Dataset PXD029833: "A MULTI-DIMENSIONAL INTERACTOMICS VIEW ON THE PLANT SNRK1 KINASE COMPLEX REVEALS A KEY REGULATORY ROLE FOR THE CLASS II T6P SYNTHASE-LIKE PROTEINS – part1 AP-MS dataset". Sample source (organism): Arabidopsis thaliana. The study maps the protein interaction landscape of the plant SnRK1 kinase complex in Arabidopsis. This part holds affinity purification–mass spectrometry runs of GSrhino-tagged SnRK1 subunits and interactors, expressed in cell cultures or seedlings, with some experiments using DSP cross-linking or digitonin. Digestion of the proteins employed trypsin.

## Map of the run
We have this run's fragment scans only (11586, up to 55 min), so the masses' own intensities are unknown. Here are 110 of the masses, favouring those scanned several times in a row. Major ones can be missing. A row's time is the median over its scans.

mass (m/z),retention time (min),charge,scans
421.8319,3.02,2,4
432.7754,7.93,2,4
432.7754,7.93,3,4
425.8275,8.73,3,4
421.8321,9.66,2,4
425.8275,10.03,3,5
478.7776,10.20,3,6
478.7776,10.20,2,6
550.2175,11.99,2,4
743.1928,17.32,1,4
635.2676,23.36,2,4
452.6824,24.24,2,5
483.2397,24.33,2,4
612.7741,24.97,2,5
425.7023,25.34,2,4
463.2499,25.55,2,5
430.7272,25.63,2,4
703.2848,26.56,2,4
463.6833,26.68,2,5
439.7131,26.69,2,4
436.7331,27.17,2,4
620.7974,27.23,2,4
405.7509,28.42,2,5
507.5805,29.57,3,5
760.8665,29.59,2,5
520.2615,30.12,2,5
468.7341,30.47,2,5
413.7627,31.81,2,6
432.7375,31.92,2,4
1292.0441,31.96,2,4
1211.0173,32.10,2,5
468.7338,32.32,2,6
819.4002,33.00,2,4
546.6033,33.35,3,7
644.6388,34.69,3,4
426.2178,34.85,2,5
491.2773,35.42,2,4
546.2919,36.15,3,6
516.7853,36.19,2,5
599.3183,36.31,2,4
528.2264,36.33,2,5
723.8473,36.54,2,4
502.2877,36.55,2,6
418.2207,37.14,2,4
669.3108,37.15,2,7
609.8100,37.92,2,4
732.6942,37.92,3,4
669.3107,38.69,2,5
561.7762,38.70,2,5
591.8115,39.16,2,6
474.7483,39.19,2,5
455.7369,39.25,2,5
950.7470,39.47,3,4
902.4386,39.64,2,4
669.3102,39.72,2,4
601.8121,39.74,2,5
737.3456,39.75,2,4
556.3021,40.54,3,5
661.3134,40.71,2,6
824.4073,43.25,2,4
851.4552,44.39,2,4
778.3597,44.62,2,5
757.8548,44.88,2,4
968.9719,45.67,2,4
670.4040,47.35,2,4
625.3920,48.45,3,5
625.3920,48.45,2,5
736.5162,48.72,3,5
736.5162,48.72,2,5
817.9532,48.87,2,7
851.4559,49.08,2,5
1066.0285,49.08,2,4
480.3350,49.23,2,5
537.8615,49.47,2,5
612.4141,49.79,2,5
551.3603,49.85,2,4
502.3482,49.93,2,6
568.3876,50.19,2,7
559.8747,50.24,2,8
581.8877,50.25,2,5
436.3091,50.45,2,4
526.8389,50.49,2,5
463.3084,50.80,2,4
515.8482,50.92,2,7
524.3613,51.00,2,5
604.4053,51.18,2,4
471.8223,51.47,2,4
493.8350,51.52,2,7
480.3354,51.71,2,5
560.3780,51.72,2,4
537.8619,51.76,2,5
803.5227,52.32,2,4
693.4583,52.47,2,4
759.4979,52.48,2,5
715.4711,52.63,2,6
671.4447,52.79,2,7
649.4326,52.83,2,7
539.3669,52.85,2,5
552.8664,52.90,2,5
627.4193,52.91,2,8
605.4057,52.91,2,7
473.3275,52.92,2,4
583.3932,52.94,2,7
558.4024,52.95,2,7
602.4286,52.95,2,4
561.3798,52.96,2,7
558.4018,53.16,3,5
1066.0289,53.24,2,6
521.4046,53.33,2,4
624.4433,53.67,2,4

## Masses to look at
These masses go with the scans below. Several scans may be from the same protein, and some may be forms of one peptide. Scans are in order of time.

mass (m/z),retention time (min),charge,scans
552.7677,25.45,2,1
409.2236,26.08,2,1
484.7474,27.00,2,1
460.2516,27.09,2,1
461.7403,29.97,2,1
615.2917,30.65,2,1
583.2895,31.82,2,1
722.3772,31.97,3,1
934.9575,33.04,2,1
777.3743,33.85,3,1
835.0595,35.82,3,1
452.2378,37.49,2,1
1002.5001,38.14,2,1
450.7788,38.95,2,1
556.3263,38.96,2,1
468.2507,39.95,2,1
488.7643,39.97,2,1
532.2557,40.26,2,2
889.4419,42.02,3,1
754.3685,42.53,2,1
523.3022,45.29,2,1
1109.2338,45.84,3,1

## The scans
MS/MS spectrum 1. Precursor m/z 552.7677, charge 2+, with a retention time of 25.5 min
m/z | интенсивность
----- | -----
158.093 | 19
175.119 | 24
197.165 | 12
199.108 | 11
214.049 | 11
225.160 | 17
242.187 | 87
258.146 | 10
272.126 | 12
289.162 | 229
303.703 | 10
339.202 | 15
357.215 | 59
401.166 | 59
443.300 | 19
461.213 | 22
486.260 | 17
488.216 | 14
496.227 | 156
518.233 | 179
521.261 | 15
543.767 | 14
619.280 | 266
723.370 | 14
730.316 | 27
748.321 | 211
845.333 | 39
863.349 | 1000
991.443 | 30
Explained peaks: [(175.119, "y1"), (289.162, "y3"), (461.213, "y5"), (518.233, "y6"), (619.280, "y7"), (748.321, "y8"), (863.349, "y9"), (991.443, "y10"), (496.227, "y10++"), (242.187, "b2"), (357.215, "b3"), (486.260, "b4"), (158.093, "y1-NH3"), (730.316, "y8-H2O"), (845.333, "y9-H2O"), (225.160, "b2-NH3"), (339.202, "b3-H2O"), (543.767, "precursor-H2O++")]
Shortlist:
1. LKDETGGDGGR: 0.99

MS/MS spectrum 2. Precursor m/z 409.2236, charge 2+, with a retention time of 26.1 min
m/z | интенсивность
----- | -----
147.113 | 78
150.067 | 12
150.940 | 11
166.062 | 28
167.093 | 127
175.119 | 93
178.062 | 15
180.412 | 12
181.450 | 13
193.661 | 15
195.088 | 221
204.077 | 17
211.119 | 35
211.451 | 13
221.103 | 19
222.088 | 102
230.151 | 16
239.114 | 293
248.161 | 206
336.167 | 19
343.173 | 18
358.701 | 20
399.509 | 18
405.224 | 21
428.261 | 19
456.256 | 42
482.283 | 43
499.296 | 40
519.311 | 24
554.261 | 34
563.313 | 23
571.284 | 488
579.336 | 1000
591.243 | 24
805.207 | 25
Explained peaks: [(175.119, "y1"), (482.283, "y4"), (579.336, "y5"), (358.701, "y6++"), (239.114, "b2"), (336.167, "b3"), (221.103, "b2-H2O"), (211.119, "a2"), (405.224, "HPGI internal")]
Shortlist:
1. THPGIHR: 0.95

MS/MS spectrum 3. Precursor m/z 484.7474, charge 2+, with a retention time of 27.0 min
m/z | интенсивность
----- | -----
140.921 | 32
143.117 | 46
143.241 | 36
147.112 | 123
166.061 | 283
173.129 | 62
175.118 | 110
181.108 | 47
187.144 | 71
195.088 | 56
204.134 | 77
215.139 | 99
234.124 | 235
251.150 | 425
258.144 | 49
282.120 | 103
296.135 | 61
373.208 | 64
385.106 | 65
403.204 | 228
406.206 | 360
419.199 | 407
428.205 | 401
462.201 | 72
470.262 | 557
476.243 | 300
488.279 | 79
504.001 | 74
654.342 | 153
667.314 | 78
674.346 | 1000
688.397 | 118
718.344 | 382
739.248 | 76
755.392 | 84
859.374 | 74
Explained peaks: [(147.112, "y1"), (373.208, "y3"), (470.262, "y4"), (718.344, "y6"), (428.205, "y7++"), (251.150, "b2"), (258.144, "y2-H2O"), (654.342, "y6-CH4SO"), (419.199, "y7-H2O++")]
Shortlist:
1. IHTM[+15.9949]PPEK: 0.99

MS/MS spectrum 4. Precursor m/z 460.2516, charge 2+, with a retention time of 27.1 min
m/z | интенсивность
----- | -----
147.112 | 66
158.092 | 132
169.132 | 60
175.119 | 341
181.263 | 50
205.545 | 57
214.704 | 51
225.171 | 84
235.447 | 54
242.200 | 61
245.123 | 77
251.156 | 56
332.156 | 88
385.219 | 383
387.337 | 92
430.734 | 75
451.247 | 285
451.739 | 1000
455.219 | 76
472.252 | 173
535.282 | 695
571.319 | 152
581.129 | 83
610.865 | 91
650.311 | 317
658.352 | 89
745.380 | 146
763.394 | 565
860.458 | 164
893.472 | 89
Explained peaks: [(175.119, "y1"), (535.282, "y5"), (650.311, "y6"), (763.394, "y7"), (385.219, "b3"), (472.252, "b4"), (571.319, "b5"), (658.352, "b6"), (745.380, "b7"), (158.092, "y1-NH3"), (245.123, "y2-NH3"), (332.156, "y3-NH3"), (242.200, "a2"), (451.247, "precursor-H2O++"), (451.739, "precursor-NH3++")]
Shortlist:
1. RIDSVSSR: 0.99

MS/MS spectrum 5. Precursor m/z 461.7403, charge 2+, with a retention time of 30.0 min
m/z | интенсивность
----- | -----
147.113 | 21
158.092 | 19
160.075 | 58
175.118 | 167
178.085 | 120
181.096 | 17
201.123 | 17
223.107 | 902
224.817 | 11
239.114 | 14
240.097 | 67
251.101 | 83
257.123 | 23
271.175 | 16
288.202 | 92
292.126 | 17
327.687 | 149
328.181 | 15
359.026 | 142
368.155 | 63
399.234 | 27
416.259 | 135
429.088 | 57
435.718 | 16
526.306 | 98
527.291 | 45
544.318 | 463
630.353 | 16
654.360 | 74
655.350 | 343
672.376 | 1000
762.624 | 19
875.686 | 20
Explained peaks: [(175.118, "y1"), (288.202, "y2"), (416.259, "y3"), (544.318, "y4"), (672.376, "y5"), (251.101, "b2"), (158.092, "y1-NH3"), (271.175, "y2-NH3"), (399.234, "y3-NH3"), (526.306, "y4-H2O"), (527.291, "y4-NH3"), (655.350, "y5-NH3"), (328.181, "y5-NH3++"), (223.107, "a2"), (257.123, "QQ internal"), (292.126, "YQ internal")]
Shortlist:
1. SYQQQLR: 0.99

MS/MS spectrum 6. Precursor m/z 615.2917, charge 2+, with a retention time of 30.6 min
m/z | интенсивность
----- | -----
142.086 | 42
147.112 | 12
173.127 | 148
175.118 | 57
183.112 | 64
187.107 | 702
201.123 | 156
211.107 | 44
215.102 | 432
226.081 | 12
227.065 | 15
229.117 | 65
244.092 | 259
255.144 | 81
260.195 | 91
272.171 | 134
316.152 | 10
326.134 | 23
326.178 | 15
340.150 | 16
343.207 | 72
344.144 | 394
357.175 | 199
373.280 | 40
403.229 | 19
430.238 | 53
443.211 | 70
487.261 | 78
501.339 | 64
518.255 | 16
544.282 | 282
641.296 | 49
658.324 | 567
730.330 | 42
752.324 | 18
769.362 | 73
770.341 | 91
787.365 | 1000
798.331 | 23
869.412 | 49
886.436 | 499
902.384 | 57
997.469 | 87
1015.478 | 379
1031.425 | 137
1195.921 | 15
Explained peaks: [(175.118, "y1"), (272.171, "y2"), (343.207, "y3"), (430.238, "y4"), (487.261, "y5"), (544.282, "y6"), (658.324, "y7"), (787.365, "y8"), (886.436, "y9"), (1015.478, "y10"), (215.102, "b2"), (344.144, "b3"), (443.211, "b4"), (255.144, "y2-NH3"), (326.178, "y3-NH3"), (641.296, "y7-NH3"), (769.362, "y8-H2O"), (770.341, "y8-NH3"), (869.412, "y9-NH3"), (997.469, "y10-H2O"), (326.134, "b3-H2O"), (187.107, "a2"), (316.152, "a3"), (211.107, "VE-H2O internal"), (226.081, "EN-H2O internal"), (229.117, "VE internal"), (244.092, "EN internal")]
Shortlist:
1. DVEVENGGSAPR: 0.99
Likely interfering peptide: TVEDGPDDVER (2+), giving b2 201.123, y3 403.229, y4 518.255, y6 730.330, y8 902.384, y9 1031.425

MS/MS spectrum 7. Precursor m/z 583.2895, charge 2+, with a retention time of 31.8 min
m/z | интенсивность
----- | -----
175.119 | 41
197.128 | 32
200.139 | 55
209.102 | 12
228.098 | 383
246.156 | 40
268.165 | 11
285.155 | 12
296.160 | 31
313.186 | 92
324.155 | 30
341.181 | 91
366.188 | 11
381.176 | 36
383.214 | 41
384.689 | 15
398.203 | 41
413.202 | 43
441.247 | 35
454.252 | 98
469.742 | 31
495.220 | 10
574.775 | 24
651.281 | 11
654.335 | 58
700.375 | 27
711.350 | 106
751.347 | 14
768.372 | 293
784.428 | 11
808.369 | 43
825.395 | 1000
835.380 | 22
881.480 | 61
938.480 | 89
Explained peaks: [(175.119, "y1"), (246.156, "y2"), (383.214, "y3"), (454.252, "y4"), (654.335, "y6"), (711.350, "y7"), (768.372, "y8"), (384.689, "y8++"), (825.395, "y9"), (413.202, "y9++"), (938.480, "y10"), (469.742, "y10++"), (228.098, "b2"), (341.181, "b3"), (398.203, "b4"), (366.188, "y3-NH3"), (751.347, "y8-NH3"), (808.369, "y9-NH3"), (324.155, "b3-NH3"), (381.176, "b4-NH3"), (495.220, "b6-NH3"), (313.186, "a3"), (574.775, "precursor-NH3++"), (209.102, "AH internal"), (285.155, "NLG internal")]
Shortlist:
1. [+42.0106]-ANLGGGAEAHAR: 0.99

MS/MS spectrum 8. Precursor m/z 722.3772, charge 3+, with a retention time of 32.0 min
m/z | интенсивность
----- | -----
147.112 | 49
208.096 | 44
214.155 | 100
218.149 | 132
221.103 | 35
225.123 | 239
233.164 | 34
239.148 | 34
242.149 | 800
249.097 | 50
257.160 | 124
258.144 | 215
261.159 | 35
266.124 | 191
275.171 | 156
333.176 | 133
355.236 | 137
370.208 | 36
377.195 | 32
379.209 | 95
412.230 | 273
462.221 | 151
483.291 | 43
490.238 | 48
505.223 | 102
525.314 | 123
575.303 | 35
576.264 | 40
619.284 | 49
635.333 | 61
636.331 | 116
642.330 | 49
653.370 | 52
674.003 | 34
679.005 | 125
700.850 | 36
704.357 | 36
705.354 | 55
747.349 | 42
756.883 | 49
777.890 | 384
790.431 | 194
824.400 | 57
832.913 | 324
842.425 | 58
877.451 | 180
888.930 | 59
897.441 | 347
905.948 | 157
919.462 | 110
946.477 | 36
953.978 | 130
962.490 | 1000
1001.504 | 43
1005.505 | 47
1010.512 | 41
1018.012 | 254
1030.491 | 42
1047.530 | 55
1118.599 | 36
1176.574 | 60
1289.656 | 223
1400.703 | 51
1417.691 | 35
Explained peaks: [(147.112, "y1"), (275.171, "y2"), (412.230, "y3"), (525.314, "y4"), (653.370, "y5"), (790.431, "y6"), (1047.530, "y8"), (1176.574, "y9"), (1289.656, "y10"), (777.890, "y12++"), (905.948, "y14++"), (962.490, "y15++"), (242.149, "b2"), (355.236, "b3"), (483.291, "b4"), (1118.599, "b9"), (756.883, "b12++"), (877.451, "b14++"), (257.160, "y2-H2O"), (258.144, "y2-NH3"), (636.331, "y10-H2O++"), (700.850, "y11-NH3++"), (832.913, "y13-H2O++"), (897.441, "y14-NH3++"), (953.978, "y15-NH3++"), (1018.012, "y16-NH3++"), (225.123, "b2-NH3"), (1001.504, "b16-NH3++"), (214.155, "a2"), (266.124, "QH internal"), (370.208, "QLQ internal"), (379.209, "HQL internal")]
Shortlist:
1. IQLQQHQLEQEHQLHQK: 0.99

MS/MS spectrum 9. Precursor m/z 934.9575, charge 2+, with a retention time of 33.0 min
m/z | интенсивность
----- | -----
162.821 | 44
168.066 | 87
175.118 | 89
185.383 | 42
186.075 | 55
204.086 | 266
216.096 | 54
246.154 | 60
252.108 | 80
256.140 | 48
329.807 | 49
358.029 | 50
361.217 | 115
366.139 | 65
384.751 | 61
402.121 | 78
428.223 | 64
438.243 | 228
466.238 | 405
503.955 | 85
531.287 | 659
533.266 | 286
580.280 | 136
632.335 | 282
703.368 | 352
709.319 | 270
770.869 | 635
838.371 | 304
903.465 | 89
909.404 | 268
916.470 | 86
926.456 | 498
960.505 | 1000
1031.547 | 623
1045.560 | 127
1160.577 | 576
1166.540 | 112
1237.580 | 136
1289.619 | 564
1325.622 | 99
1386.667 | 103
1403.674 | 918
Explained peaks: [(175.118, "y1"), (246.154, "y2"), (531.287, "y5"), (632.335, "y6"), (703.368, "y7"), (960.505, "y10"), (1031.547, "y11"), (1160.577, "y12"), (1289.619, "y13"), (1403.674, "y14"), (770.869, "y15++"), (216.096, "b3"), (466.238, "b5"), (580.280, "b6"), (709.319, "b7"), (838.371, "b8"), (909.404, "b9"), (1166.540, "b12"), (1237.580, "b13"), (1386.667, "y14-NH3"), (438.243, "a5"), (926.456, "precursor-NH3++"), (252.108, "HN internal")]
Shortlist:
1. TGGLHNEEAGSLATPTSAR: 0.99

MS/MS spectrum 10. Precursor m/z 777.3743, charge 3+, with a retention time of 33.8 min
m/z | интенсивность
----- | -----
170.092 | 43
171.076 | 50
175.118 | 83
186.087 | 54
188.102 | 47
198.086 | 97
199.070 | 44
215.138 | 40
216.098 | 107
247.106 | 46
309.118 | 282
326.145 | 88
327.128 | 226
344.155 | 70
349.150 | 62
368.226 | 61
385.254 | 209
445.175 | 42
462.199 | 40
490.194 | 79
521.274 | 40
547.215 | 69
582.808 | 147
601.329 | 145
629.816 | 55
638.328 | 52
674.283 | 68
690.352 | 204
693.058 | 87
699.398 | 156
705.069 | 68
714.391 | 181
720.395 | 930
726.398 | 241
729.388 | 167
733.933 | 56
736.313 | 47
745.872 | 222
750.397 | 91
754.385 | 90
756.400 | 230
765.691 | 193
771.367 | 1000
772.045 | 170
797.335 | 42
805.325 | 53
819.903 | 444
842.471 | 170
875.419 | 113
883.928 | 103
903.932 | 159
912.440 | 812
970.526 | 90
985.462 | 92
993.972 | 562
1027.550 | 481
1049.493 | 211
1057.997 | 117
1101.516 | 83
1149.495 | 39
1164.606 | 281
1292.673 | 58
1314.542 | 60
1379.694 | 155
Explained peaks: [(175.118, "y1"), (385.254, "y3"), (601.329, "y5"), (729.388, "y6"), (842.471, "y7"), (970.526, "y8"), (1027.550, "y9"), (1164.606, "y10"), (582.808, "y10++"), (1292.673, "y11"), (1379.694, "y12"), (690.352, "y12++"), (754.385, "y13++"), (819.903, "y14++"), (883.928, "y15++"), (912.440, "y16++"), (993.972, "y17++"), (1057.997, "y18++"), (1101.516, "y19++"), (216.098, "b2"), (344.155, "b3"), (368.226, "y3-NH3"), (638.328, "y11-NH3++"), (745.872, "y13-NH3++"), (875.419, "y15-NH3++"), (903.932, "y16-NH3++"), (985.462, "y17-NH3++"), (1049.493, "y18-NH3++"), (198.086, "b2-H2O"), (199.070, "b2-NH3"), (326.145, "b3-H2O"), (327.128, "b3-NH3"), (490.194, "b4-NH3"), (547.215, "b5-NH3"), (674.283, "b6-H2O"), (805.325, "b7-H2O"), (188.102, "a2"), (771.367, "precursor-H2O+++"), (186.087, "GQ internal"), (349.150, "QYG internal")]
Shortlist:
1. QSQYGQMQSQHGQLQSEPIR: 0.90

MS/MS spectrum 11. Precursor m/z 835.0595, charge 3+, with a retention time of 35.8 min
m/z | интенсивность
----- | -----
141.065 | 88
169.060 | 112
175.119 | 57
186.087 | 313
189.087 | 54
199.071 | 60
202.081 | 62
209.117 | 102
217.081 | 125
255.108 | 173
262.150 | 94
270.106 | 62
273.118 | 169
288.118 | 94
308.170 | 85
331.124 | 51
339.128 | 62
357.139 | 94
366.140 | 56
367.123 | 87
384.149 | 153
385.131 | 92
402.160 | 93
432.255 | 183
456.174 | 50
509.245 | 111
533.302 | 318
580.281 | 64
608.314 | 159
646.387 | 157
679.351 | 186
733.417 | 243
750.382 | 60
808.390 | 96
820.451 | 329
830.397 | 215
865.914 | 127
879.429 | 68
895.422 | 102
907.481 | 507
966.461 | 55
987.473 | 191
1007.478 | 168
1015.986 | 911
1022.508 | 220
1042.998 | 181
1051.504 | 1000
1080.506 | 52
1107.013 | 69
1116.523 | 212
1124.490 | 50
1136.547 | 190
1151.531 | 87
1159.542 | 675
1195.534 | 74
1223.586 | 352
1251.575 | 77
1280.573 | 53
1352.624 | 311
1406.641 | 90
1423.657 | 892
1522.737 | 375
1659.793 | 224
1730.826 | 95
Explained peaks: [(175.119, "y1"), (262.150, "y2"), (432.255, "y4"), (533.302, "y5"), (646.387, "y6"), (733.417, "y7"), (820.451, "y8"), (907.481, "y9"), (1022.508, "y10"), (1136.547, "y11"), (1223.586, "y12"), (1352.624, "y13"), (1423.657, "y14"), (1522.737, "y15"), (1659.793, "y16"), (830.397, "y16++"), (1730.826, "y17"), (865.914, "y17++"), (987.473, "y20++"), (1015.986, "y21++"), (1051.504, "y22++"), (1159.542, "y24++"), (186.087, "b2"), (273.118, "b3"), (402.160, "b4"), (1080.506, "b12"), (1151.531, "b13"), (1280.573, "b14"), (1406.641, "y14-NH3"), (1007.478, "y21-NH3++"), (1042.998, "y22-NH3++"), (1107.013, "y23-H2O++"), (169.060, "b2-NH3"), (255.108, "b3-H2O"), (384.149, "b4-H2O"), (385.131, "b4-NH3"), (456.174, "b5-NH3"), (189.087, "SE-CO internal"), (199.071, "SE-H2O internal"), (202.081, "NS internal"), (217.081, "SE internal"), (270.106, "SEA-H2O internal"), (288.118, "SEA internal"), (308.170, "VAH internal"), (331.124, "NSE internal")]
Shortlist:
1. ANSEAGGSVAHVAESNDSSSLTGISR: 0.99

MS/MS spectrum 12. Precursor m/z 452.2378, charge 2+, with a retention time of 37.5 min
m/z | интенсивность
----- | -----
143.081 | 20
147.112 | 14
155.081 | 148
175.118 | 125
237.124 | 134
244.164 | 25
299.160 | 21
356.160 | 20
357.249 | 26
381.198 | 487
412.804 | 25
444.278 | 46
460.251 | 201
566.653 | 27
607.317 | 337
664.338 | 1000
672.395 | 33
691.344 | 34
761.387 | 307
Explained peaks: [(175.118, "y1"), (460.251, "y4"), (607.317, "y5"), (664.338, "y6"), (761.387, "y7"), (381.198, "y7++"), (143.081, "b2"), (155.081, "PG internal")]
Shortlist:
1. AAPGFGLDR: 0.99

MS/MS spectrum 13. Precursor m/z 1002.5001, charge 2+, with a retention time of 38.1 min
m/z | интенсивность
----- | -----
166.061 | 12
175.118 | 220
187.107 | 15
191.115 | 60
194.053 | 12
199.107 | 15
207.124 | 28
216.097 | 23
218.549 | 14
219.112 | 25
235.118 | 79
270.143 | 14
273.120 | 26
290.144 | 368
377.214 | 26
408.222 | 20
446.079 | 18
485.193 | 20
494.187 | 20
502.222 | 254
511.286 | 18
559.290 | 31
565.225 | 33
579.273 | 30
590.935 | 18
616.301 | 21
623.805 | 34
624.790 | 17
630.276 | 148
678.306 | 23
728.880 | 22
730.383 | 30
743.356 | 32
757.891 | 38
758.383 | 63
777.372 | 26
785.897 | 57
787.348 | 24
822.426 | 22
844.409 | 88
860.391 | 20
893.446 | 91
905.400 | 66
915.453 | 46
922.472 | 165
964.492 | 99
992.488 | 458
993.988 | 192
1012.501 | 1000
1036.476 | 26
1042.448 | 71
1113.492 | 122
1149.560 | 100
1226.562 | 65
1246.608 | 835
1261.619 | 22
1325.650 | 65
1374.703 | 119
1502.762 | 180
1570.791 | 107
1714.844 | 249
Explained peaks: [(175.118, "y1"), (290.144, "y2"), (502.222, "y4"), (630.276, "y5"), (743.356, "y6"), (844.409, "y7"), (915.453, "y8"), (1012.501, "y9"), (1149.560, "y10"), (1246.608, "y11"), (623.805, "y11++"), (728.880, "y13++"), (1570.791, "y15"), (785.897, "y15++"), (893.446, "y17++"), (219.112, "b2"), (758.383, "b8"), (992.488, "b10"), (1261.619, "b13"), (1374.703, "b14"), (1502.762, "b15"), (1714.844, "b17"), (273.120, "y2-NH3"), (485.193, "y4-NH3"), (777.372, "y15-NH3++"), (191.115, "a2"), (730.383, "a8"), (964.492, "a10"), (993.988, "precursor-NH3++"), (207.124, "PH-CO internal"), (216.097, "SQ internal"), (235.118, "PH internal"), (270.143, "PAT internal"), (511.286, "PATIQ internal")]
Shortlist:
1. AFSQGGPLPHPATIQPDDR: 0.99

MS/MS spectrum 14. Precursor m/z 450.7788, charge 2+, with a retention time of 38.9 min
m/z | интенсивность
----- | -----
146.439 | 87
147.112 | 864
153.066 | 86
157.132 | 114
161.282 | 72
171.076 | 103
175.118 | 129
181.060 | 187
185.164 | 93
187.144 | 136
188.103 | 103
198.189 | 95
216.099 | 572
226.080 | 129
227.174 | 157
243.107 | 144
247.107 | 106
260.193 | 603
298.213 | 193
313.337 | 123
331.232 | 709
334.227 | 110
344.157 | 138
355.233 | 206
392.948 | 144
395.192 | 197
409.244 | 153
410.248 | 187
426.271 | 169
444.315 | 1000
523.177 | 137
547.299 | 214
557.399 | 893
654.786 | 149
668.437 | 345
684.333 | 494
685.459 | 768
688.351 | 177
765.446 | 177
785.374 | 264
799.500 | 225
Explained peaks: [(147.112, "y1"), (260.193, "y2"), (331.232, "y3"), (444.315, "y4"), (557.399, "y5"), (685.459, "y6"), (799.500, "y7"), (216.099, "b2"), (344.157, "b3"), (668.437, "y6-NH3"), (188.103, "a2"), (227.174, "LL internal"), (243.107, "NQ internal"), (298.213, "LLA internal"), (355.233, "QLL internal"), (426.271, "QLLA internal")]
Shortlist:
1. TNQLLAIK: 0.99

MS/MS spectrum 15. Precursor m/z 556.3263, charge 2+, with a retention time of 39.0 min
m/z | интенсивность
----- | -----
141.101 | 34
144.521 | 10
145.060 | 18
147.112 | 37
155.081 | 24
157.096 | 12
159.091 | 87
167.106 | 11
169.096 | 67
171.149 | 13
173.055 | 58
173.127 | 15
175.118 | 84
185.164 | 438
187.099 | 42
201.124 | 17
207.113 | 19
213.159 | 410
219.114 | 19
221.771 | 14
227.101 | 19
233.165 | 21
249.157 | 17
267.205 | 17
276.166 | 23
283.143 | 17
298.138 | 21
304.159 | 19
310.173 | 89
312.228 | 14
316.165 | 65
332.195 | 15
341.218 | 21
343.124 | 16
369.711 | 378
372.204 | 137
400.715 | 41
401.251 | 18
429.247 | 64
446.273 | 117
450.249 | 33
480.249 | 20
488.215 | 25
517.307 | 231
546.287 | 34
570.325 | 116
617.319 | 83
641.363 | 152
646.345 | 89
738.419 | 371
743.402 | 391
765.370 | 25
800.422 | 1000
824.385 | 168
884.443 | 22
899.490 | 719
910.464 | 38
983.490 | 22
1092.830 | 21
Explained peaks: [(175.118, "y1"), (276.166, "y2"), (446.273, "y4"), (517.307, "y5"), (646.345, "y6"), (743.402, "y7"), (372.204, "y7++"), (800.422, "y8"), (400.715, "y8++"), (899.490, "y9"), (450.249, "y9++"), (213.159, "b2"), (312.228, "b3"), (429.247, "y4-NH3"), (185.164, "a2"), (155.081, "GP internal"), (157.096, "VG internal"), (227.101, "PE internal"), (298.138, "PEA internal")]
Shortlist:
1. VLVGPEAGLTR: 0.99

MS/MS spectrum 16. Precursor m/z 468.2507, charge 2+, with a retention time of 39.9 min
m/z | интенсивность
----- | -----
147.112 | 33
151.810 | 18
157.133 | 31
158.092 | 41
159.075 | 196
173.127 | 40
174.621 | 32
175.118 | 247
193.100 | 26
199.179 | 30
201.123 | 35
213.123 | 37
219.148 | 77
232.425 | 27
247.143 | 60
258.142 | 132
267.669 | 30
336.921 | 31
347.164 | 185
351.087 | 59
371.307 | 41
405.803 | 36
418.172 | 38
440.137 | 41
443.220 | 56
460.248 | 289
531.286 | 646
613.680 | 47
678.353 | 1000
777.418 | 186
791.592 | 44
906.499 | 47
Explained peaks: [(175.118, "y1"), (347.164, "y3"), (460.248, "y4"), (531.286, "y5"), (678.353, "y6"), (777.418, "y7"), (159.075, "b2"), (258.142, "b3"), (158.092, "y1-NH3"), (443.220, "y4-NH3"), (219.148, "VF-CO internal"), (247.143, "VF internal")]
Shortlist:
1. SAVFALGDR: 0.99

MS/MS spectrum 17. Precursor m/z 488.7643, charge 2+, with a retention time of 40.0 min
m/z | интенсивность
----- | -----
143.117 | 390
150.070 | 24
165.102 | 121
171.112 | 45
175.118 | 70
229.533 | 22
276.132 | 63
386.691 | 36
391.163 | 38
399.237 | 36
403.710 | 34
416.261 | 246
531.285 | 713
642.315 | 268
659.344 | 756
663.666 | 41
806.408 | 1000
Explained peaks: [(175.118, "y1"), (416.261, "y3"), (531.285, "y4"), (659.344, "y5"), (806.408, "y6"), (403.710, "y6++"), (171.112, "b2"), (399.237, "y3-NH3"), (642.315, "y5-NH3"), (143.117, "a2"), (276.132, "FQ internal")]
Shortlist:
1. GIFQDQLR: 0.99

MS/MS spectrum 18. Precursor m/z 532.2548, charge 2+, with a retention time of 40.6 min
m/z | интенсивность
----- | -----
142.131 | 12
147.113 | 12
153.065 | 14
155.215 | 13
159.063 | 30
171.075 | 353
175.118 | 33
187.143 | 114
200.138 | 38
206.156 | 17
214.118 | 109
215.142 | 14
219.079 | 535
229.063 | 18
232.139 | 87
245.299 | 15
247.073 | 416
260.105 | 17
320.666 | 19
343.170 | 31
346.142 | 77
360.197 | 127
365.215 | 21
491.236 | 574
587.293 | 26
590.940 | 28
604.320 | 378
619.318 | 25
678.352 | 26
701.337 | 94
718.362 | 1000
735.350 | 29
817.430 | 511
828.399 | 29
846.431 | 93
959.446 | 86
Explained peaks: [(175.118, "y1"), (232.139, "y2"), (360.197, "y3"), (491.236, "y4"), (604.320, "y5"), (718.362, "y6"), (817.430, "y7"), (247.073, "b2"), (346.142, "b3"), (343.170, "y3-NH3"), (587.293, "y5-NH3"), (701.337, "y6-NH3"), (229.063, "b2-H2O"), (219.079, "a2"), (214.118, "VN internal"), (260.105, "MQ internal")]
Shortlist:
1. DMVNIMQGR: 0.99

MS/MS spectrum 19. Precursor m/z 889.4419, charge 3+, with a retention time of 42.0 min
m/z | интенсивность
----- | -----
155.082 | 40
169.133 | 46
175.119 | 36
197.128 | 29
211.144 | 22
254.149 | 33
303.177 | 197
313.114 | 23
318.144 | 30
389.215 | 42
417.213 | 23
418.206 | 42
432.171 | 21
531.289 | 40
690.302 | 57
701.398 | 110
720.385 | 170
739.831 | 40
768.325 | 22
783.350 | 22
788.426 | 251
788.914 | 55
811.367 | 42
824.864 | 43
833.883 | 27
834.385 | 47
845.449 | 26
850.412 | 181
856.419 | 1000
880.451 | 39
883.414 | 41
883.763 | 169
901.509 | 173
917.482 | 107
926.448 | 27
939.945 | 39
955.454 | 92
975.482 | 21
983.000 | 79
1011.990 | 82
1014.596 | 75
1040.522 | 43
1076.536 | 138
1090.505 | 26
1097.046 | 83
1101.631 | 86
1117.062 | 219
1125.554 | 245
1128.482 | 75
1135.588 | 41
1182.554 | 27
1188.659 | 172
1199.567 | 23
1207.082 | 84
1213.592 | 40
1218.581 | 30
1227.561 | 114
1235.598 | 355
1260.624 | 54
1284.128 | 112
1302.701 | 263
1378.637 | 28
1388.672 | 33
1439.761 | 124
Explained peaks: [(175.119, "y1"), (303.177, "y3"), (418.206, "y4"), (531.289, "y5"), (701.398, "y7"), (788.426, "y8"), (901.509, "y9"), (1014.596, "y10"), (1101.631, "y11"), (1188.659, "y12"), (1302.701, "y13"), (1439.761, "y14"), (720.385, "y14++"), (788.914, "y15++"), (845.449, "y16++"), (917.482, "y18++"), (983.000, "y19++"), (1097.046, "y21++"), (1125.554, "y22++"), (1207.082, "y23++"), (1235.598, "y24++"), (1284.128, "y25++"), (856.419, "y25+++"), (197.128, "b2"), (254.149, "b3"), (417.213, "b4"), (1090.505, "b11"), (1227.561, "b12"), (739.831, "b14++"), (783.350, "b15++"), (883.414, "b17++"), (939.945, "b18++"), (880.451, "y17-NH3++"), (169.133, "a2"), (1199.567, "a12"), (883.763, "precursor-NH3+++"), (155.082, "PG internal"), (318.144, "PGY internal")]
Shortlist:
1. VPGYGNNMGSLHHNSSLLSGIIDAGR: 0.99

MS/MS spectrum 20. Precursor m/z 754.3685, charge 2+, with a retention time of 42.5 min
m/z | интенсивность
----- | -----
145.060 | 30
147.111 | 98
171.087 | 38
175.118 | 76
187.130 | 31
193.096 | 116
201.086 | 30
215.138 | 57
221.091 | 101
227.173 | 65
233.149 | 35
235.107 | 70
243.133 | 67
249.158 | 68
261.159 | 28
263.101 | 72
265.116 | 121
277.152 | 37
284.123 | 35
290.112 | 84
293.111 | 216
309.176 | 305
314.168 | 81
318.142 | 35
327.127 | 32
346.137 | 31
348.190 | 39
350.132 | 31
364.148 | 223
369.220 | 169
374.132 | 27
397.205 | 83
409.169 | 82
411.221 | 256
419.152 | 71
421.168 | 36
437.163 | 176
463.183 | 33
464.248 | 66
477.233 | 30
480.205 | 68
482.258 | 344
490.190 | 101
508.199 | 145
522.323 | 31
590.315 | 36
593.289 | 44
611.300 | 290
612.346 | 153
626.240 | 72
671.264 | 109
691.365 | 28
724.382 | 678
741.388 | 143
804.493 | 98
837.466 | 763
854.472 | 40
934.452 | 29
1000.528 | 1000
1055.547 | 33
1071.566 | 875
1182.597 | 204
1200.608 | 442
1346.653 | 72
Explained peaks: [(147.111, "y1"), (411.221, "y3"), (482.258, "y4"), (611.300, "y5"), (724.382, "y6"), (837.466, "y7"), (1000.528, "y8"), (1071.566, "y9"), (1200.608, "y10"), (145.060, "b2"), (437.163, "b4"), (508.199, "b5"), (671.264, "b6"), (464.248, "y4-H2O"), (593.289, "y5-H2O"), (1182.597, "y10-H2O"), (1346.653, "y11-NH3"), (290.112, "b3-H2O"), (419.152, "b4-H2O"), (490.190, "b5-H2O"), (409.169, "a4"), (480.205, "a5"), (193.096, "GY-CO internal"), (201.086, "EA internal"), (215.138, "LE-CO internal"), (221.091, "GY internal"), (227.173, "IL internal"), (235.107, "AY internal"), (243.133, "LE internal"), (249.158, "YI-CO internal"), (265.116, "TY internal"), (277.152, "YI internal"), (293.111, "YE internal"), (314.168, "LEA internal"), (346.137, "YEA-H2O internal"), (348.190, "AYI internal"), (350.132, "GYE internal"), (364.148, "YEA internal"), (421.168, "GYEA internal"), (477.233, "EAYI internal")]
Shortlist:
1. SGYEAYILEATYK: 0.99

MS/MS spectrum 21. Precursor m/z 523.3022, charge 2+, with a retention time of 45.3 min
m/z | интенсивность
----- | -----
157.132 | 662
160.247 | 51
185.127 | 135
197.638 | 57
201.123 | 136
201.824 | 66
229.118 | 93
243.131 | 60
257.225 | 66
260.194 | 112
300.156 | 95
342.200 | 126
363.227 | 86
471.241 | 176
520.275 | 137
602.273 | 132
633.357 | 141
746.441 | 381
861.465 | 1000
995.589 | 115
Explained peaks: [(260.194, "y2"), (520.275, "y4"), (633.357, "y5"), (746.441, "y6"), (861.465, "y7"), (185.127, "b2"), (300.156, "b3"), (157.132, "a2"), (201.123, "ID-CO internal"), (229.118, "ID internal"), (243.131, "LE internal"), (342.200, "IDL internal"), (471.241, "DLLE internal")]
Shortlist:
1. AIDLLEMLK: 0.99

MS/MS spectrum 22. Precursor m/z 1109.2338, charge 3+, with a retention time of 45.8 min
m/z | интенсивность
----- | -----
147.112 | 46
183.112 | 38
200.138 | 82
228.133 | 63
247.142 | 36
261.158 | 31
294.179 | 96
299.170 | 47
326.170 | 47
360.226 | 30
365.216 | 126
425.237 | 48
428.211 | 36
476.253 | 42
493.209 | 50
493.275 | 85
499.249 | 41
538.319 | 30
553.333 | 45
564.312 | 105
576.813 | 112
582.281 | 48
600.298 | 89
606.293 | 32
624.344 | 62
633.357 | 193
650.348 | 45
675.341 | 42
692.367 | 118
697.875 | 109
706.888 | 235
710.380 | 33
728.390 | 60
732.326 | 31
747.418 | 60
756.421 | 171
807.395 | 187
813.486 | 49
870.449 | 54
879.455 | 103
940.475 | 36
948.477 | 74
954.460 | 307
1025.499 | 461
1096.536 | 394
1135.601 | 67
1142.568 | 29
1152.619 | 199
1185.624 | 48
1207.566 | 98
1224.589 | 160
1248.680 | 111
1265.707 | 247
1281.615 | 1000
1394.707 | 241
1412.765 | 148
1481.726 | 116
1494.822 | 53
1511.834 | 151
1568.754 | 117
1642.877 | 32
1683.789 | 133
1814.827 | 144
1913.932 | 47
Explained peaks: [(147.112, "y1"), (294.179, "y2"), (365.216, "y3"), (183.112, "y3++"), (493.275, "y4"), (247.142, "y4++"), (564.312, "y5"), (692.367, "y6"), (807.395, "y7"), (954.460, "y8"), (1025.499, "y9"), (1096.536, "y10"), (1224.589, "y11"), (1281.615, "y12"), (1394.707, "y13"), (1481.726, "y14"), (1568.754, "y15"), (1683.789, "y16"), (1814.827, "y17"), (228.133, "b2"), (299.170, "b3"), (428.211, "b4"), (499.249, "b5"), (600.298, "b6"), (728.390, "b7"), (940.475, "b9"), (1152.619, "b11"), (576.813, "b11++"), (1265.707, "b12"), (633.357, "b12++"), (1412.765, "b13"), (706.888, "b13++"), (1511.834, "b14"), (756.421, "b14++"), (1642.877, "b15"), (879.455, "b16++"), (476.253, "y4-NH3"), (675.341, "y6-NH3"), (1207.566, "y11-NH3"), (582.281, "b6-H2O"), (710.380, "b7-H2O"), (1135.601, "b11-NH3"), (1248.680, "b12-NH3"), (624.344, "b12-H2O++"), (1494.822, "b14-NH3"), (747.418, "b14-H2O++"), (870.449, "b16-H2O++"), (1142.568, "b22-NH3++"), (200.138, "a2"), (261.158, "IF internal"), (326.170, "PDL internal"), (360.226, "VIF internal"), (425.237, "PDLV internal"), (493.209, "FVMD internal"), (538.319, "PDLVI internal")]
Shortlist:
1. QVAEATKPDLVIFVMDSSIGQAAFDQAQAFK: 0.99

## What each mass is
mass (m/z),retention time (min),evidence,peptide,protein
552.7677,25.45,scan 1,LKDETGGDGGR,BRR2A
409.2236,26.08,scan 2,THPGIHR,GYF domain-containing protein (A0A5S9W2N9)
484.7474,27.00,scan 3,IHTM[+15.9949]PPEK,S-ACP-DES6
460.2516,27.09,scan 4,RIDSVSSR,GYF domain-containing protein (A0A5S9W2N9)
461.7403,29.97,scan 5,SYQQQLR,GYF domain-containing protein (A0A5S9W2N9)
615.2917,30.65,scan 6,DVEVENGGSAPR,hypothetical protein (A0A654GDK5)
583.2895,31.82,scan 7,[+42.0106]-ANLGGGAEAHAR,BRR2A
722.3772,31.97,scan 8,IQLQQHQLEQEHQLHQK,GYF domain-containing protein (A0A5S9W2N9)
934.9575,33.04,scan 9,TGGLHNEEAGSLATPTSAR,Ribosomal RNA-processing protein 17 (A0A654E8Y1)
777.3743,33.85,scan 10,QSQYGQMQSQHGQLQSEPIR,GYF domain-containing protein (A0A5S9W2N9)
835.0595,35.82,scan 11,ANSEAGGSVAHVAESNDSSSLTGISR,GYF domain-containing protein (A0A5S9W2N9)
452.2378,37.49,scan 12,AAPGFGLDR,GYF domain-containing protein (A0A5S9W2N9)
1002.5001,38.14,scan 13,AFSQGGPLPHPATIQPDDR,Ubiquitin-like domain-containing protein (Q9FH07)
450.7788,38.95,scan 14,TNQLLAIK,BRR2A
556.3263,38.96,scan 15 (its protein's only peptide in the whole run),VLVGPEAGLTR,ENGA-2 (rests on one peptide)
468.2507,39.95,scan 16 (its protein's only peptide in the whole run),SAVFALGDR,VPS52 (rests on one peptide)
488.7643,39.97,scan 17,GIFQDQLR,hypothetical protein (A0A654GDK5)
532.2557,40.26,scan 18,DMVNIMQGR,Ubiquitin-like domain-containing protein (Q9FH07)
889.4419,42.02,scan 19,VPGYGNNMGSLHHNSSLLSGIIDAGR,GYF domain-containing protein (A0A5S9W2N9)
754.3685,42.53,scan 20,SGYEAYILEATYK,hypothetical protein (A0A654GDK5)
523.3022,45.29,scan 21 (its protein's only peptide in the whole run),AIDLLEMLK,TAP46 (rests on one peptide)
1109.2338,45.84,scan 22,QVAEATKPDLVIFVMDSSIGQAAFDQAQAFK,SRP-54C

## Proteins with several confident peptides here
- Scans 1, 7 and 14: 3 peptides of DExH-box ATP-dependent RNA helicase DExH12 (BRR2A, Q9SYP1). These scans cover residues 2-13, 402-412 and 2106-2113 of its 2171 residues.
- Scans 2, 4, 5, 8, 10, 11, 12 and 19: 8 peptides of GYF domain-containing protein (C24_LOCUS2709, A0A5S9W2N9). These scans cover residues 115-122, 224-232, 556-581, 810-826, 931-950, 996-1002, 1035-1041 and 1242-1267 of its 1492 residues.
- Scans 6, 17 and 20: 3 peptides of hypothetical protein (At5g62760, A0A654GDK5). These scans cover residues 298-309, 400-412 and 615-622 of its 644 residues.
- Scans 13 and 18: 2 peptides of Ubiquitin-like domain-containing protein (Q9FH07). These scans cover residues 532-540 and 814-832 of its 902 residues.